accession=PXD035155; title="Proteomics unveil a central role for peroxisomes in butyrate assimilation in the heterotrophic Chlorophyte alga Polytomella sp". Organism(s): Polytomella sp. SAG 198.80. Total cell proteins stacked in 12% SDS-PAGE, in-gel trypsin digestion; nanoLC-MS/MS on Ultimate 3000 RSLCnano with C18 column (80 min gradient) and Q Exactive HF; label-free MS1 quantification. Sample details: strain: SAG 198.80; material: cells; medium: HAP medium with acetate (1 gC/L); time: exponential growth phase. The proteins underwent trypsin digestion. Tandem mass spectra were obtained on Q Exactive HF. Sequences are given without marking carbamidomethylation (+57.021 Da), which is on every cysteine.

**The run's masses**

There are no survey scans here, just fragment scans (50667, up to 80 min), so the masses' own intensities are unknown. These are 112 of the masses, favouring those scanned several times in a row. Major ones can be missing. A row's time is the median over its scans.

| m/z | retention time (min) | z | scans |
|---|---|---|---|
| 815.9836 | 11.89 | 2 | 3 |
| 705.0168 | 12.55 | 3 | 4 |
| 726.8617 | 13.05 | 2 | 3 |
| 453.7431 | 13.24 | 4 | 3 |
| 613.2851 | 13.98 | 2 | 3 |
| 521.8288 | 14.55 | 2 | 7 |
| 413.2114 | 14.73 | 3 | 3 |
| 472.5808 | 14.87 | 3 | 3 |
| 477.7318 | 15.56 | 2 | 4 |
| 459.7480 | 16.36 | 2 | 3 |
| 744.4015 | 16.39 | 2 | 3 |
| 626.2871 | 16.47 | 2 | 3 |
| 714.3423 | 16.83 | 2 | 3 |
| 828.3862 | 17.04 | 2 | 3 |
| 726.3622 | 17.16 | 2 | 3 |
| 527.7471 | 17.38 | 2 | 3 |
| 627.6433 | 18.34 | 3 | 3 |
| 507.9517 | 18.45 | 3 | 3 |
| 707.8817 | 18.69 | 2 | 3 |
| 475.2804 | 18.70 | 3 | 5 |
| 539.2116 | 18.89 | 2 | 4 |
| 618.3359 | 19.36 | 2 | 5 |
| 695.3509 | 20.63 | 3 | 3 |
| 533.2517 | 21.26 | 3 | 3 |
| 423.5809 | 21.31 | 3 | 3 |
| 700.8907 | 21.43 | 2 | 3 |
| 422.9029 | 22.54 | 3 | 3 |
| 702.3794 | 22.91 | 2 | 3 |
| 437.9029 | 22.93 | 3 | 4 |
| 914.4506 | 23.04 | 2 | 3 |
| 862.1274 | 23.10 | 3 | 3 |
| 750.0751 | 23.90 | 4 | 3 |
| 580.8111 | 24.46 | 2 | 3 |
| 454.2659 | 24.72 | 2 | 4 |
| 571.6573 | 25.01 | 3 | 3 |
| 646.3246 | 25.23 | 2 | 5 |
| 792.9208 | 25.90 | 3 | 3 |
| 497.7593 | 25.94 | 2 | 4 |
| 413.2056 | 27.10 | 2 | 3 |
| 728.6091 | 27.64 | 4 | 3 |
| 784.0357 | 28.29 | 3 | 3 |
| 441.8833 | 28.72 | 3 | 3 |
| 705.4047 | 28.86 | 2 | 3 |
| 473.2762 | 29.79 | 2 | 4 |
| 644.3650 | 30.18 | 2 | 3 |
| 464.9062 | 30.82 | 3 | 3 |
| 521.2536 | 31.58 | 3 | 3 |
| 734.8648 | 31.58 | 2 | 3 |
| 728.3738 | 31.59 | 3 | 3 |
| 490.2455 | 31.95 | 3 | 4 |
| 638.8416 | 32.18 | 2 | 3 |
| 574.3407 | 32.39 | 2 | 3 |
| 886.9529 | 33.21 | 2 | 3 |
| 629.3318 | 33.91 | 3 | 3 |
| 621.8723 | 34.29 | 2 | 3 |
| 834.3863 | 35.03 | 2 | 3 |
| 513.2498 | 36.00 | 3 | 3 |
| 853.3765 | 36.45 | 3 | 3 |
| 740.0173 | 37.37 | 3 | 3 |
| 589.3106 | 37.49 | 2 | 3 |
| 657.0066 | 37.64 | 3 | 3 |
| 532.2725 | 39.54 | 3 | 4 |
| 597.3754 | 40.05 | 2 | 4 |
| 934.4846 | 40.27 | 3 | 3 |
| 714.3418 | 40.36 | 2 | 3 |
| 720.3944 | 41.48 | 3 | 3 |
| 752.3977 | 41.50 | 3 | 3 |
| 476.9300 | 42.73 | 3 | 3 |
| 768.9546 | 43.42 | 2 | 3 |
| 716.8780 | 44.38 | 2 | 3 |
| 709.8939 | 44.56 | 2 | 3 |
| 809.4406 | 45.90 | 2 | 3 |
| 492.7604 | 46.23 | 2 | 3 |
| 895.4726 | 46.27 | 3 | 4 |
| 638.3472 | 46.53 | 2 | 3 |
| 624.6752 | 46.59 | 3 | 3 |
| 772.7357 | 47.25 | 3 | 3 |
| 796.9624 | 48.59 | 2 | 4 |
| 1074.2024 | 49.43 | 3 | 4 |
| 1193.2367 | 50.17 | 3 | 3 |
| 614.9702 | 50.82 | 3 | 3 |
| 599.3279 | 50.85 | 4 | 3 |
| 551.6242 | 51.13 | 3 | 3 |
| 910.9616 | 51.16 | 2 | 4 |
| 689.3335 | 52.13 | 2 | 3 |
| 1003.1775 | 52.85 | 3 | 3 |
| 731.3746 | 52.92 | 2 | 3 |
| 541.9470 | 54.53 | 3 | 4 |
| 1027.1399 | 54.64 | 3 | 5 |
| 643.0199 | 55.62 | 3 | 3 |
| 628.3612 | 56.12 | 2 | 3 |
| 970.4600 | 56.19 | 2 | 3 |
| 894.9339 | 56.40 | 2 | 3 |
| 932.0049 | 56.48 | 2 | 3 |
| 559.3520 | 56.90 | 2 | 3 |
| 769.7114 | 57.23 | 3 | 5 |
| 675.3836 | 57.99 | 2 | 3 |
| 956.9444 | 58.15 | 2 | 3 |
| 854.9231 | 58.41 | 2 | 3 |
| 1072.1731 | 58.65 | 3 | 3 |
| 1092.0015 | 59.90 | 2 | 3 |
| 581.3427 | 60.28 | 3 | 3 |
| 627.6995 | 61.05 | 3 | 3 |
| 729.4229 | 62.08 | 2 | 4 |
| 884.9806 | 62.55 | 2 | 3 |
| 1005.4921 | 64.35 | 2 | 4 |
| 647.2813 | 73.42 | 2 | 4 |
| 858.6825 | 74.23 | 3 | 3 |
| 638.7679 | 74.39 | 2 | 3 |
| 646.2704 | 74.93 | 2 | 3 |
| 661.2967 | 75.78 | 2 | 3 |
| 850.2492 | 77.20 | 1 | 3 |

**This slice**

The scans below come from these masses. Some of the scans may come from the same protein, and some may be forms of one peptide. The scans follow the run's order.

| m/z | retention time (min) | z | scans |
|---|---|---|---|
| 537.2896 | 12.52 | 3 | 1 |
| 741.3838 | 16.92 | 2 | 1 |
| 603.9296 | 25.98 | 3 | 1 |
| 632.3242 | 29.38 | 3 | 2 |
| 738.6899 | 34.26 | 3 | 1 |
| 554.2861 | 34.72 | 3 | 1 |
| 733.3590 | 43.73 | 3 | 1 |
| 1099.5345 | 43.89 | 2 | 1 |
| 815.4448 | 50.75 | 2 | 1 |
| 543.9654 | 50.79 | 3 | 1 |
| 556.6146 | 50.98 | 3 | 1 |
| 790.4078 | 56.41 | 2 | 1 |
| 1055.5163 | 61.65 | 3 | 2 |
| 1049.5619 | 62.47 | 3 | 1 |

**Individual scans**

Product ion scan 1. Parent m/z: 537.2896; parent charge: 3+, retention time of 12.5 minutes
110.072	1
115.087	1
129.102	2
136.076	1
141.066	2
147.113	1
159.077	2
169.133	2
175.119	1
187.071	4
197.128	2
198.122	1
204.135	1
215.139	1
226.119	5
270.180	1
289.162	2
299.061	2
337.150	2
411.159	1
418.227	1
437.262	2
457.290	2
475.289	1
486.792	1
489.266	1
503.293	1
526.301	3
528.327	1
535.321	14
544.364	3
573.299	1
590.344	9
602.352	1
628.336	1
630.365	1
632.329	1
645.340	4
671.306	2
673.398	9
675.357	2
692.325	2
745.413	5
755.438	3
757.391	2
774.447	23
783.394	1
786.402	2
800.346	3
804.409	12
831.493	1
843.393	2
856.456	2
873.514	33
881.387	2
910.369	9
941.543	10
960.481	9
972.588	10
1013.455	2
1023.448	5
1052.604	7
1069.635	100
Possible sequences:
  ADEPQPVVTEQIRK: 0.99
Source protein: adenylate kinase (PPAR00522_LOCUS13274, A0A7S0V1Q0, Polytomella parva)
Peak annotations: y1-H2O at 129.102, y1 at 147.113, a2 at 159.077, int PV-CO at 169.133, b2 at 187.071, int PV at 197.128, int PQ-CO at 198.122, int PQ at 226.119, y7^2 at 437.262, y8^2 at 486.792, y9^2 at 535.321, y10-H2O^2 at 590.344, y5 at 673.398, y6 at 774.447, y7 at 873.514, y8 at 972.588, y9-NH3 at 1052.604, y9 at 1069.635

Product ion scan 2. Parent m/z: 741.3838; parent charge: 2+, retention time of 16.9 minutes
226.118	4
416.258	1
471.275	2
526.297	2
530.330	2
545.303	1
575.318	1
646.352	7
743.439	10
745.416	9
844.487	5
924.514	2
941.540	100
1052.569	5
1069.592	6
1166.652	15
Against scan 1, the neutral mass is about 128.09 Da lighter. Moved by the same mass: that scan's y5 to 545.303 (y4 here), y6 to 646.352 (y5 here), y7 to 745.416 (y6 here), y8 to 844.487 (y7 here), y9 to 941.540 (y8 here).
Possible sequences:
  ADEPQPVVTEQIR: 0.99
Source protein: adenylate kinase (PPAR00522_LOCUS13274, A0A7S0V1Q0, Polytomella parva)
Peak annotations: int PQ at 226.118, y3 at 416.258, y8^2 at 471.275, y9-H2O^2 at 526.297, y4 at 545.303, y10-NH3^2 at 575.318, y5 at 646.352, y6 at 745.416, y7 at 844.487, y8-NH3 at 924.514, y8 at 941.540, y9-NH3 at 1052.569, y9 at 1069.592, y10 at 1166.652

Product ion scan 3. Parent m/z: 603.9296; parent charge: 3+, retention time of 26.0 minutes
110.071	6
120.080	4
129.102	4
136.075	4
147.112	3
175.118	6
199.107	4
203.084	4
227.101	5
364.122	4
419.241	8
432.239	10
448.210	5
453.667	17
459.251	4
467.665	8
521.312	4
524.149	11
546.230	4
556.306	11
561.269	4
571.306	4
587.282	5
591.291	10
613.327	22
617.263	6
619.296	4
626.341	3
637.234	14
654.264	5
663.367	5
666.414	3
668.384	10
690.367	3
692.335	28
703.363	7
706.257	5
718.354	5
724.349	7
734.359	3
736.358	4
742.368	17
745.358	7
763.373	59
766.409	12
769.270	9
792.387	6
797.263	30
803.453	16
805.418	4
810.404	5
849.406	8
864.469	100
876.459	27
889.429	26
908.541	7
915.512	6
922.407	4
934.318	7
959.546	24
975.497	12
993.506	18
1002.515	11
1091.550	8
Possible sequences:
  [-17.0265]-QDHCLCHLATGDMLR: 0.99
Source protein: adenylate kinase (PPAR00522_LOCUS13274, A0A7S0V1Q0, Polytomella parva)
Peak annotations: imm H at 110.071, y1 at 175.118, b3 at 364.122, y3 at 419.241, b7^2 at 467.665, b4 at 524.149, y10^2 at 587.282, y5 at 591.291, b5 at 637.234, y6 at 692.335, y7-H2O at 745.358, y7 at 763.373, a6 at 769.270, b6 at 797.263, y8 at 876.459, b7 at 934.318

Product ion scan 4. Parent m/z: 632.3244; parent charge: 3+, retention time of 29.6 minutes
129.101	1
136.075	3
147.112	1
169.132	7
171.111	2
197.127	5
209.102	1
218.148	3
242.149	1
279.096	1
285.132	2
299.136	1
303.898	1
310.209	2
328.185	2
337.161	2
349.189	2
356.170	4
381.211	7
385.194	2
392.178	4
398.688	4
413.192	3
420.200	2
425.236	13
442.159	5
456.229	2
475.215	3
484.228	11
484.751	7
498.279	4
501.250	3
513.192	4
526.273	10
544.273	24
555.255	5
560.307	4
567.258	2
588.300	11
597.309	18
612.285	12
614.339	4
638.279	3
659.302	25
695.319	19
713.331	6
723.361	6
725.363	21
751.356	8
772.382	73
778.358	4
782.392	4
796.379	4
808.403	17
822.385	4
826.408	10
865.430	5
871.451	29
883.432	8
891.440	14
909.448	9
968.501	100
Possible sequences:
  LGAFHAQTTPVIDYYAK: 0.99
Source protein: adenylate kinase (PPAR00522_LOCUS13274, A0A7S0V1Q0, Polytomella parva)
Peak annotations: y1-H2O at 129.101, imm Y at 136.075, y1 at 147.112, int PV-CO at 169.132, b2 at 171.111, int PV at 197.127, int HA at 209.102, y2 at 218.148, b3 at 242.149, int DY at 279.096, int FH at 285.132, int PVI at 310.209, int VID at 328.185, int HAQ at 337.161, int AFH at 356.170, y3 at 381.211, int IDY at 392.178, int GAFH at 413.192, int PVID at 425.236, int DYY at 442.159, int FHAQ at 484.228, y8^2 at 484.751, a5 at 498.279, int DYYA at 513.192, b5 at 526.273, y4 at 544.273, int PVIDY at 588.300, b6 at 597.309, y5 at 659.302, b7 at 725.363, int PVIDYY at 751.356, y6 at 772.382, b8-H2O at 808.403, b8 at 826.408, y7 at 871.451, y16^2 at 891.440, b9-H2O at 909.448, y8 at 968.501

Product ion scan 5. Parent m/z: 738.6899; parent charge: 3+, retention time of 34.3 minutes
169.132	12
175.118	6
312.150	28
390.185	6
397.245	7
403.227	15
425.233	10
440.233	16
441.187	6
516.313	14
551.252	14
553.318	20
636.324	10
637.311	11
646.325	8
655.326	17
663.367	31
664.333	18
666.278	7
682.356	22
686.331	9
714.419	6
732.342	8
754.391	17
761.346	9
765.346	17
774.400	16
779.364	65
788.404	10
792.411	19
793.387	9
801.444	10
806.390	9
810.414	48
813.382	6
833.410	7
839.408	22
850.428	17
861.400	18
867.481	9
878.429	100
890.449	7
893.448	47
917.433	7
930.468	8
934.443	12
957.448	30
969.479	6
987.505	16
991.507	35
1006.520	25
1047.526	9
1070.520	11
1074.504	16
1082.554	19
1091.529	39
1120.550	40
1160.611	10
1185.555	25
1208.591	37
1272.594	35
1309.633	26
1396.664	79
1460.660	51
Possible sequences:
  PVDLTEVSTSDLM[+15.9949]QEIQHR: 0.99
Source protein: adenylate kinase (PPAR00522_LOCUS13274, A0A7S0V1Q0, Polytomella parva)
Peak annotations: a2 at 169.132, y1 at 175.118, b3 at 312.150, b4 at 425.233, y3 at 440.233, y4 at 553.318, b6-H2O at 637.311, b6 at 655.326, y5 at 682.356, b7 at 754.391, y6-H2O at 792.411, y6-NH3 at 793.387, y6 at 810.414, y7-CH4SO at 893.448, y7 at 957.448, y8 at 1070.520, y9 at 1185.555, y10-CH4SO at 1208.591, y10 at 1272.594, y11-CH4SO at 1309.633, y12-CH4SO at 1396.664, y12 at 1460.660
Probably co-isolated: LGEHNIDVLEGNEQFINAAK (3+), giving y4 at 403.227, y5 at 516.313, b5 at 551.252, b6 at 664.333, b7 at 779.364, b8 at 878.429, b9 at 991.507, b10 at 1120.550

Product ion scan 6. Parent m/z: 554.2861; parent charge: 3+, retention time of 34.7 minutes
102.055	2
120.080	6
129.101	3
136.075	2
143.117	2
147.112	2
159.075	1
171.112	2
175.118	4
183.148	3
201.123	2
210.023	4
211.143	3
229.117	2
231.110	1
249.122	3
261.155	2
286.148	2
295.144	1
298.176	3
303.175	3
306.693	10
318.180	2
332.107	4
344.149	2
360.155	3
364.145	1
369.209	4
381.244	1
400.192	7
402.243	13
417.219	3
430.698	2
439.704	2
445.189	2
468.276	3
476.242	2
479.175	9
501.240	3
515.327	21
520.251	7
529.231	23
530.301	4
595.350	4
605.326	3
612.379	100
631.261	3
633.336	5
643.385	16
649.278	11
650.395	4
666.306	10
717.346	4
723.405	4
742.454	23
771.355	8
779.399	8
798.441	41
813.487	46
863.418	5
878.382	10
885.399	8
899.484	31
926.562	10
Possible sequences:
  VAFTDDITGEPLVQR: 0.99
Source protein: adenylate kinase (PPAR00522_LOCUS13274, A0A7S0V1Q0, Polytomella parva)
Peak annotations: imm E at 102.055, imm F at 120.080, a2 at 143.117, int TG at 159.075, b2 at 171.112, y1 at 175.118, int PL-CO at 183.148, int DI-CO at 201.123, int PL at 211.143, int DI at 229.117, int FT-H2O at 231.110, int FT at 249.122, y2-NH3 at 286.148, y2 at 303.175, y5^2 at 306.693, b3 at 318.180, int TDD at 332.107, y3 at 402.243, int TDDI at 445.189, int FTDD at 479.175, y4 at 515.327, y5-NH3 at 595.350, y5 at 612.379, b6 at 649.278, y6-H2O at 723.405, y7 at 798.441, y8 at 899.484

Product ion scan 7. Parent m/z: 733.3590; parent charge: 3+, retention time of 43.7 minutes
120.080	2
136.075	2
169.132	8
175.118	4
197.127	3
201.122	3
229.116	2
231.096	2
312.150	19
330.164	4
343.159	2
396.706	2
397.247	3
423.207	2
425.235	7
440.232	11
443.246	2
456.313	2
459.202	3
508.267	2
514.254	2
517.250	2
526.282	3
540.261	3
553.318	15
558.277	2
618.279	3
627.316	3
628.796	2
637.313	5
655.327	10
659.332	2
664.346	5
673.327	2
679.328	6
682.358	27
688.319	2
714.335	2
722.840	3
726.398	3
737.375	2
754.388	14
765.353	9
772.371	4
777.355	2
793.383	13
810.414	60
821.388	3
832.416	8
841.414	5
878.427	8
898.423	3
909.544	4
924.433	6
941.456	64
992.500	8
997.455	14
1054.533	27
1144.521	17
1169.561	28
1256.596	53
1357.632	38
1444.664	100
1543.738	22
Relative to scan 5, this peptide measures about 15.99 Da lighter. Recurring here: that scan's b4, b6, b7, y1, y3, y4, y5 and y6. Shifted by that mass: scan 5's y7 to 941.456, y8 to 1054.533, y9 to 1169.561, y10 to 1256.596, y12 to 1444.664.
Possible sequences:
  PVDLTEVSTSDLMQEIQHR: 0.99
Source protein: adenylate kinase (PPAR00522_LOCUS13274, A0A7S0V1Q0, Polytomella parva)
Peak annotations: a2 at 169.132, y1 at 175.118, b2 at 197.127, int DL-CO at 201.122, int DL at 229.116, int TE at 231.096, b3 at 312.150, int DLT at 330.164, y6-H2O^2 at 396.706, y3-NH3 at 423.207, b4 at 425.235, y3 at 440.232, int LTEV at 443.246, int DLTE at 459.202, b5-H2O at 508.267, b5 at 526.282, y4 at 553.318, y10^2 at 628.796, b6-H2O at 637.313, b6 at 655.327, y5-H2O at 664.346, y11^2 at 679.328, y5 at 682.358, y12-NH3^2 at 714.335, y12^2 at 722.840, a7 at 726.398, b7 at 754.388, y13^2 at 772.371, y6-NH3 at 793.383, y6 at 810.414, b8 at 841.414, y15-H2O^2 at 878.427, y7-NH3 at 924.433, y7 at 941.456, y8 at 1054.533, b11 at 1144.521, y9 at 1169.561, y10 at 1256.596, y11 at 1357.632, y12 at 1444.664, y13 at 1543.738

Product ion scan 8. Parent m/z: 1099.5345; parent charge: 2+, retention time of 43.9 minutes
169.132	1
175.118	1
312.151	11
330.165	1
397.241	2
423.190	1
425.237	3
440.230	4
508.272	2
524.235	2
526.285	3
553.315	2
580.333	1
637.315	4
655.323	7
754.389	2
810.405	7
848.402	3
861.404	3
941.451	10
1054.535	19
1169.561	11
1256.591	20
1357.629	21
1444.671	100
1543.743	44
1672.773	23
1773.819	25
The same neutral mass as scan 7, in a different charge state and at about the same time. Shared peaks include scan 7's y6, y7, y8, y9, y10, y11, y12 and y13.
Possible sequences:
  PVDLTEVSTSDLMQEIQHR: 0.99
Source protein: adenylate kinase (PPAR00522_LOCUS13274, A0A7S0V1Q0, Polytomella parva)
Peak annotations: a2 at 169.132, y1 at 175.118, b3 at 312.151, int DLT at 330.165, a4 at 397.241, b4 at 425.237, y3 at 440.230, b5-H2O at 508.272, b5 at 526.285, y4 at 553.315, b6-H2O at 637.315, b6 at 655.323, b7 at 754.389, y6 at 810.405, y7 at 941.451, y8 at 1054.535, y9 at 1169.561, y10 at 1256.591, y11 at 1357.629, y12 at 1444.671, y13 at 1543.743, y14 at 1672.773, y15 at 1773.819

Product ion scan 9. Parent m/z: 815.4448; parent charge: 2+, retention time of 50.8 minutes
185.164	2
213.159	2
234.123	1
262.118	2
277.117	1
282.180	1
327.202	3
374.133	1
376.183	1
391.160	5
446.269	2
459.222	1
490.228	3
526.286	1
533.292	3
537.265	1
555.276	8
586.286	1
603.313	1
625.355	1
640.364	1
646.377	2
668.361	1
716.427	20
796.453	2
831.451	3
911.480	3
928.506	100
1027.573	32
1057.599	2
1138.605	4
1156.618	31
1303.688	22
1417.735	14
Possible sequences:
  VLNFEVPDSLLVER: 0.99
Source protein: adenylate kinase (PPAR00522_LOCUS13274, A0A7S0V1Q0, Polytomella parva)
Peak annotations: a2 at 185.164, b2 at 213.159, int NF-CO at 234.123, int NF at 262.118, int FE at 277.117, b3 at 327.202, int FEV at 376.183, int NFE at 391.160, int NFEV at 490.228, int PDSLL at 526.286, b5-NH3 at 586.286, b5 at 603.313, int PDSLLV at 625.355, y6 at 716.427, y7 at 831.451, y8-NH3 at 911.480, y8 at 928.506, y9 at 1027.573, y10-H2O at 1138.605, y10 at 1156.618, y11 at 1303.688, y12 at 1417.735

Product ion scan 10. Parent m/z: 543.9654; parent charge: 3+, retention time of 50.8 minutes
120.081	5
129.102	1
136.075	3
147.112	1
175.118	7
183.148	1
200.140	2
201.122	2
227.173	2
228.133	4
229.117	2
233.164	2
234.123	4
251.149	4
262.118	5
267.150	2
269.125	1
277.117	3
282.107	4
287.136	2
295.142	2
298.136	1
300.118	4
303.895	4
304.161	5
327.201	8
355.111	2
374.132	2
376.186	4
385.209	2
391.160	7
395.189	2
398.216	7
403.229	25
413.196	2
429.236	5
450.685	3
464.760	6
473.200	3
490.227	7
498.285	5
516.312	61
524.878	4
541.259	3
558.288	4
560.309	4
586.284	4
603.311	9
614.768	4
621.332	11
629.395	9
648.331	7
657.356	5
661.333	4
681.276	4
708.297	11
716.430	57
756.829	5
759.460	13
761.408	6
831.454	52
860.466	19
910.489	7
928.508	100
Same neutral mass as scan 9, in a different charge state and at about the same time. Shared peaks include scan 9's b3, b5, y6, y7 and y8.
Possible sequences:
  VLNFEVPDSLLVER: 0.99
Source protein: adenylate kinase (PPAR00522_LOCUS13274, A0A7S0V1Q0, Polytomella parva)
Peak annotations: imm F at 120.081, y1 at 175.118, int LN-CO at 200.140, int SL at 201.122, int LL at 227.173, int LN at 228.133, int EV at 229.117, int NF-CO at 234.123, int NF at 262.118, int FE at 277.117, int PDS-H2O at 282.107, y2-NH3 at 287.136, int PDS at 300.118, y2 at 304.161, b3 at 327.201, int FEV at 376.186, int NFE at 391.160, y3 at 403.229, int DSLL at 429.236, y8^2 at 464.760, int NFEV at 490.227, y4 at 516.312, b5-NH3 at 586.284, b5 at 603.311, y5 at 629.395, y6 at 716.430, y7 at 831.454, y8-H2O at 910.489, y8 at 928.508

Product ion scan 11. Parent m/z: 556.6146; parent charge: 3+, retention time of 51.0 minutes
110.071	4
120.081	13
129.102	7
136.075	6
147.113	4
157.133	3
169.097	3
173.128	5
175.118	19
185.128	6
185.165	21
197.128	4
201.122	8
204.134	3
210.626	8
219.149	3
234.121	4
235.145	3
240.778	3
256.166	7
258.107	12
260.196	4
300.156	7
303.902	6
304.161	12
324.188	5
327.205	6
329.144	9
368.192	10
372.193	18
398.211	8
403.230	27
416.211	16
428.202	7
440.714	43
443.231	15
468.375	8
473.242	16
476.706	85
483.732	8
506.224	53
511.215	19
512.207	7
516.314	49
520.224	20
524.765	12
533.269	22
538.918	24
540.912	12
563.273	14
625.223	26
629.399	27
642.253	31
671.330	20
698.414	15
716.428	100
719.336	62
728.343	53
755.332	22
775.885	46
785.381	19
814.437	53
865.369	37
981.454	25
Against scan 10, the neutral mass is about 37.95 Da heavier. Recurring here: that scan's b3, y1, y2, y3, y4, y5 and y6. Moved by the same mass, divided by the ion's charge: that scan's y8^2 to 483.732.
Possible sequences:
  VLNFEVPDSLLVER + a potassium ion in place of a proton (+37.956 Da) (site open): 0.90
Source protein: adenylate kinase (PPAR00522_LOCUS13274, A0A7S0V1Q0, Polytomella parva)
Peak annotations: imm F at 120.081, int SL-CO at 173.128, y1 at 175.118, a2 at 185.165, int VP at 197.128, int SL at 201.122, y2 at 304.161, b3 at 327.205, y3 at 403.230, int FEVP at 473.242, y8^2 at 483.732, y4 at 516.314, y9-NH3^2 at 524.765, y9^2 at 533.269, y5 at 629.399, y11^2 at 671.330, y6-H2O at 698.414, y6 at 716.428, y12-H2O^2 at 719.336, y12^2 at 728.343, y13-H2O^2 at 775.885

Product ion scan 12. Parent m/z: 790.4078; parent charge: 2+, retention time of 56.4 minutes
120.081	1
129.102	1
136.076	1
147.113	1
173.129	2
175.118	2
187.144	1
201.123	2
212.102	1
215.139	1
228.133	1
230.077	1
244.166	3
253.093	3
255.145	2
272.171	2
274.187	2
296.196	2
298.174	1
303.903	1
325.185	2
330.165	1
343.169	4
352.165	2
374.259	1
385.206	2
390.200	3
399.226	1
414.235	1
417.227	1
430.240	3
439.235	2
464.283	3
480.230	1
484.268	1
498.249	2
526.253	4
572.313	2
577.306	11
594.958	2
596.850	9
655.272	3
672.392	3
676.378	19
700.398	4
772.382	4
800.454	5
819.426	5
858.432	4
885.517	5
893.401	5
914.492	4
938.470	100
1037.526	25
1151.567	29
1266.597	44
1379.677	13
Possible sequences:
  VTLDNVFDVFSAPR: 0.99
Source protein: Uncharacterized protein (PPAR00522_LOCUS6061, A0A7S0UVM6, Polytomella parva)
Peak annotations: imm F at 120.081, a2 at 173.129, y1 at 175.118, int TL-CO at 187.144, b2 at 201.123, int TL at 215.139, int DN at 230.077, y2-NH3 at 255.145, y2 at 272.171, b3-H2O at 296.196, int TLD at 330.165, y4 at 430.240, b5-NH3 at 526.253, y5 at 577.306, y6 at 676.378, b7-NH3 at 772.382, y8 at 938.470, y9 at 1037.526, y10 at 1151.567, y11 at 1266.597, y12 at 1379.677

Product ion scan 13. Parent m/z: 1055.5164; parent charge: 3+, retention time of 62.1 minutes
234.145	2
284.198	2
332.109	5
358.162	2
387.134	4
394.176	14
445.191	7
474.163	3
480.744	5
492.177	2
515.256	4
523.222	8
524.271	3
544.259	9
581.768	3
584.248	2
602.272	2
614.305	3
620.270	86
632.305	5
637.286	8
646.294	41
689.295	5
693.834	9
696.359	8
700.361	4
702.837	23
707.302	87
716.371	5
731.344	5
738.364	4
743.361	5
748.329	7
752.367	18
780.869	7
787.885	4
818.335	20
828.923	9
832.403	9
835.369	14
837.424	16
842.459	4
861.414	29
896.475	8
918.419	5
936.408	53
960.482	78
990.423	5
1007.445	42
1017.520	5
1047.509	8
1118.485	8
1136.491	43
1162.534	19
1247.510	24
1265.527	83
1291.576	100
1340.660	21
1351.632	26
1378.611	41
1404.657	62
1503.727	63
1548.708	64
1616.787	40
Possible sequences:
  KAM[+15.9949]ESGQLVSDEIVIGLIEEATQSPECSK: 0.99
Source protein: adenylate kinase (PPAR00522_LOCUS13274, A0A7S0V1Q0, Polytomella parva)
Peak annotations: y2 at 234.145, int IGL at 284.198, int SDE at 332.109, int DEI at 358.162, int PEC at 387.134, y3 at 394.176, int SDEI at 445.191, int SPEC at 474.163, b9^2 at 480.744, b10-H2O^2 at 515.256, y4 at 523.222, b11^2 at 581.768, b6 at 620.270, b12-H2O^2 at 637.286, b12^2 at 646.294, y6-H2O at 689.295, b13-H2O^2 at 693.834, b13^2 at 702.837, y6 at 707.302, b14-H2O^2 at 743.361, b7 at 748.329, b14^2 at 752.367, y7-NH3 at 818.335, y7 at 835.369, b16^2 at 837.424, b8 at 861.414, y8 at 936.408, b9 at 960.482, y9-NH3 at 990.423, y9 at 1007.445, b10 at 1047.509, y10-H2O at 1118.485, y10 at 1136.491, b11 at 1162.534, y11-H2O at 1247.510, y11 at 1265.527, b12 at 1291.576, b13-CH4SO at 1340.660, y12 at 1378.611, b13 at 1404.657, b14 at 1503.727, y14 at 1548.708

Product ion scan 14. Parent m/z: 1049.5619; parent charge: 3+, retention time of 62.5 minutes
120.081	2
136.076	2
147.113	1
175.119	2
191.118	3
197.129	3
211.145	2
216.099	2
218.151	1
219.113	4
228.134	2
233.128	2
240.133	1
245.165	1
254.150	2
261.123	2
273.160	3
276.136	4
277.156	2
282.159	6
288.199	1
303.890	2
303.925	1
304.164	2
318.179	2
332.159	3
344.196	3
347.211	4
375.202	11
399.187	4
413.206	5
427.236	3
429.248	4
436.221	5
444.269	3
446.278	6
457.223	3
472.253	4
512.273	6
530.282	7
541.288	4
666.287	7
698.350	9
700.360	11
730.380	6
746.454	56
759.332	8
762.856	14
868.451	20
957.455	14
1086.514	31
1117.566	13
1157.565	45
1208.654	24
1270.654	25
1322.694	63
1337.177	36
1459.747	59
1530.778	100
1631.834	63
Possible sequences:
  AFVGVPVFQAEGLTVTAHDAQYVPLFLTR: 0.90
Source protein: Uncharacterized protein (PPAR00522_LOCUS6061, A0A7S0UVM6, Polytomella parva)
Peak annotations: imm F at 120.081, imm Y at 136.076, y1 at 175.119, a2 at 191.118, int VP at 197.129, b2 at 219.113, int GVP at 254.150, int FVG at 304.164, b3 at 318.179, int PVF at 344.196, b4 at 375.202, int PVFQ at 472.253, y12^2 at 730.380, y6 at 746.454, y11 at 1322.694, y24^2 at 1337.177, y12 at 1459.747, y13 at 1530.778, y14 at 1631.834
Probably co-isolated: VDTTILGVDPTTASENPYIASMGIYVMSAK (3+), giving y1 at 147.113, y4 at 436.221, y6 at 698.350, y8 at 868.451, y11 at 1157.565

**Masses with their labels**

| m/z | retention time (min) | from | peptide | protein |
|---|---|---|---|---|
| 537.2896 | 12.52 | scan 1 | ADEPQPVVTEQIRK | adenylate kinase (A0A7S0V1Q0) |
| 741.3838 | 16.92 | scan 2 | ADEPQPVVTEQIR | adenylate kinase (A0A7S0V1Q0) |
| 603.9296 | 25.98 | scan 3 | [-17.0265]-QDHCLCHLATGDMLR | adenylate kinase (A0A7S0V1Q0) |
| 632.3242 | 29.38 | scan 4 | LGAFHAQTTPVIDYYAK | adenylate kinase (A0A7S0V1Q0) |
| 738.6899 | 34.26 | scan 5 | PVDLTEVSTSDLM[+15.9949]QEIQHR | adenylate kinase (A0A7S0V1Q0) |
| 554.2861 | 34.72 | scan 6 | VAFTDDITGEPLVQR | adenylate kinase (A0A7S0V1Q0) |
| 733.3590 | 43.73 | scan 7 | PVDLTEVSTSDLMQEIQHR | adenylate kinase (A0A7S0V1Q0) |
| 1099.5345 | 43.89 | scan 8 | PVDLTEVSTSDLMQEIQHR | adenylate kinase (A0A7S0V1Q0) |
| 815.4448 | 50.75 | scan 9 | VLNFEVPDSLLVER | adenylate kinase (A0A7S0V1Q0) |
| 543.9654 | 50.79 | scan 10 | VLNFEVPDSLLVER | adenylate kinase (A0A7S0V1Q0) |
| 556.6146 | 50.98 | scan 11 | VLNFEVPDSLLVER plus a potassium ion in place of a proton (+37.956 Da), site not determined | adenylate kinase (A0A7S0V1Q0) |
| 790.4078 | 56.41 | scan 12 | VTLDNVFDVFSAPR | Uncharacterized protein (A0A7S0UVM6) |
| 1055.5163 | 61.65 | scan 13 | KAM[+15.9949]ESGQLVSDEIVIGLIEEATQSPECSK | adenylate kinase (A0A7S0V1Q0) |
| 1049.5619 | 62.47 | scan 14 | AFVGVPVFQAEGLTVTAHDAQYVPLFLTR | Uncharacterized protein (A0A7S0UVM6) |

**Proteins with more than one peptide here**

- Scans 1, 2, 3, 4, 5, 6, 7, 8, 9, 10, 11 and 13: 8 peptides of adenylate kinase (PPAR00522_LOCUS13274, A0A7S0V1Q0, Polytomella parva). These scans cover residues 2-20, 50-64, 79-107, 138-151, 174-188, 200-216 and 223-236 of its 238 residues.
- Scans 12 and 14: 2 peptides of Uncharacterized protein (PPAR00522_LOCUS6061, A0A7S0UVM6, Polytomella parva). These scans cover residues 195-208 and 243-271 of its 480 residues.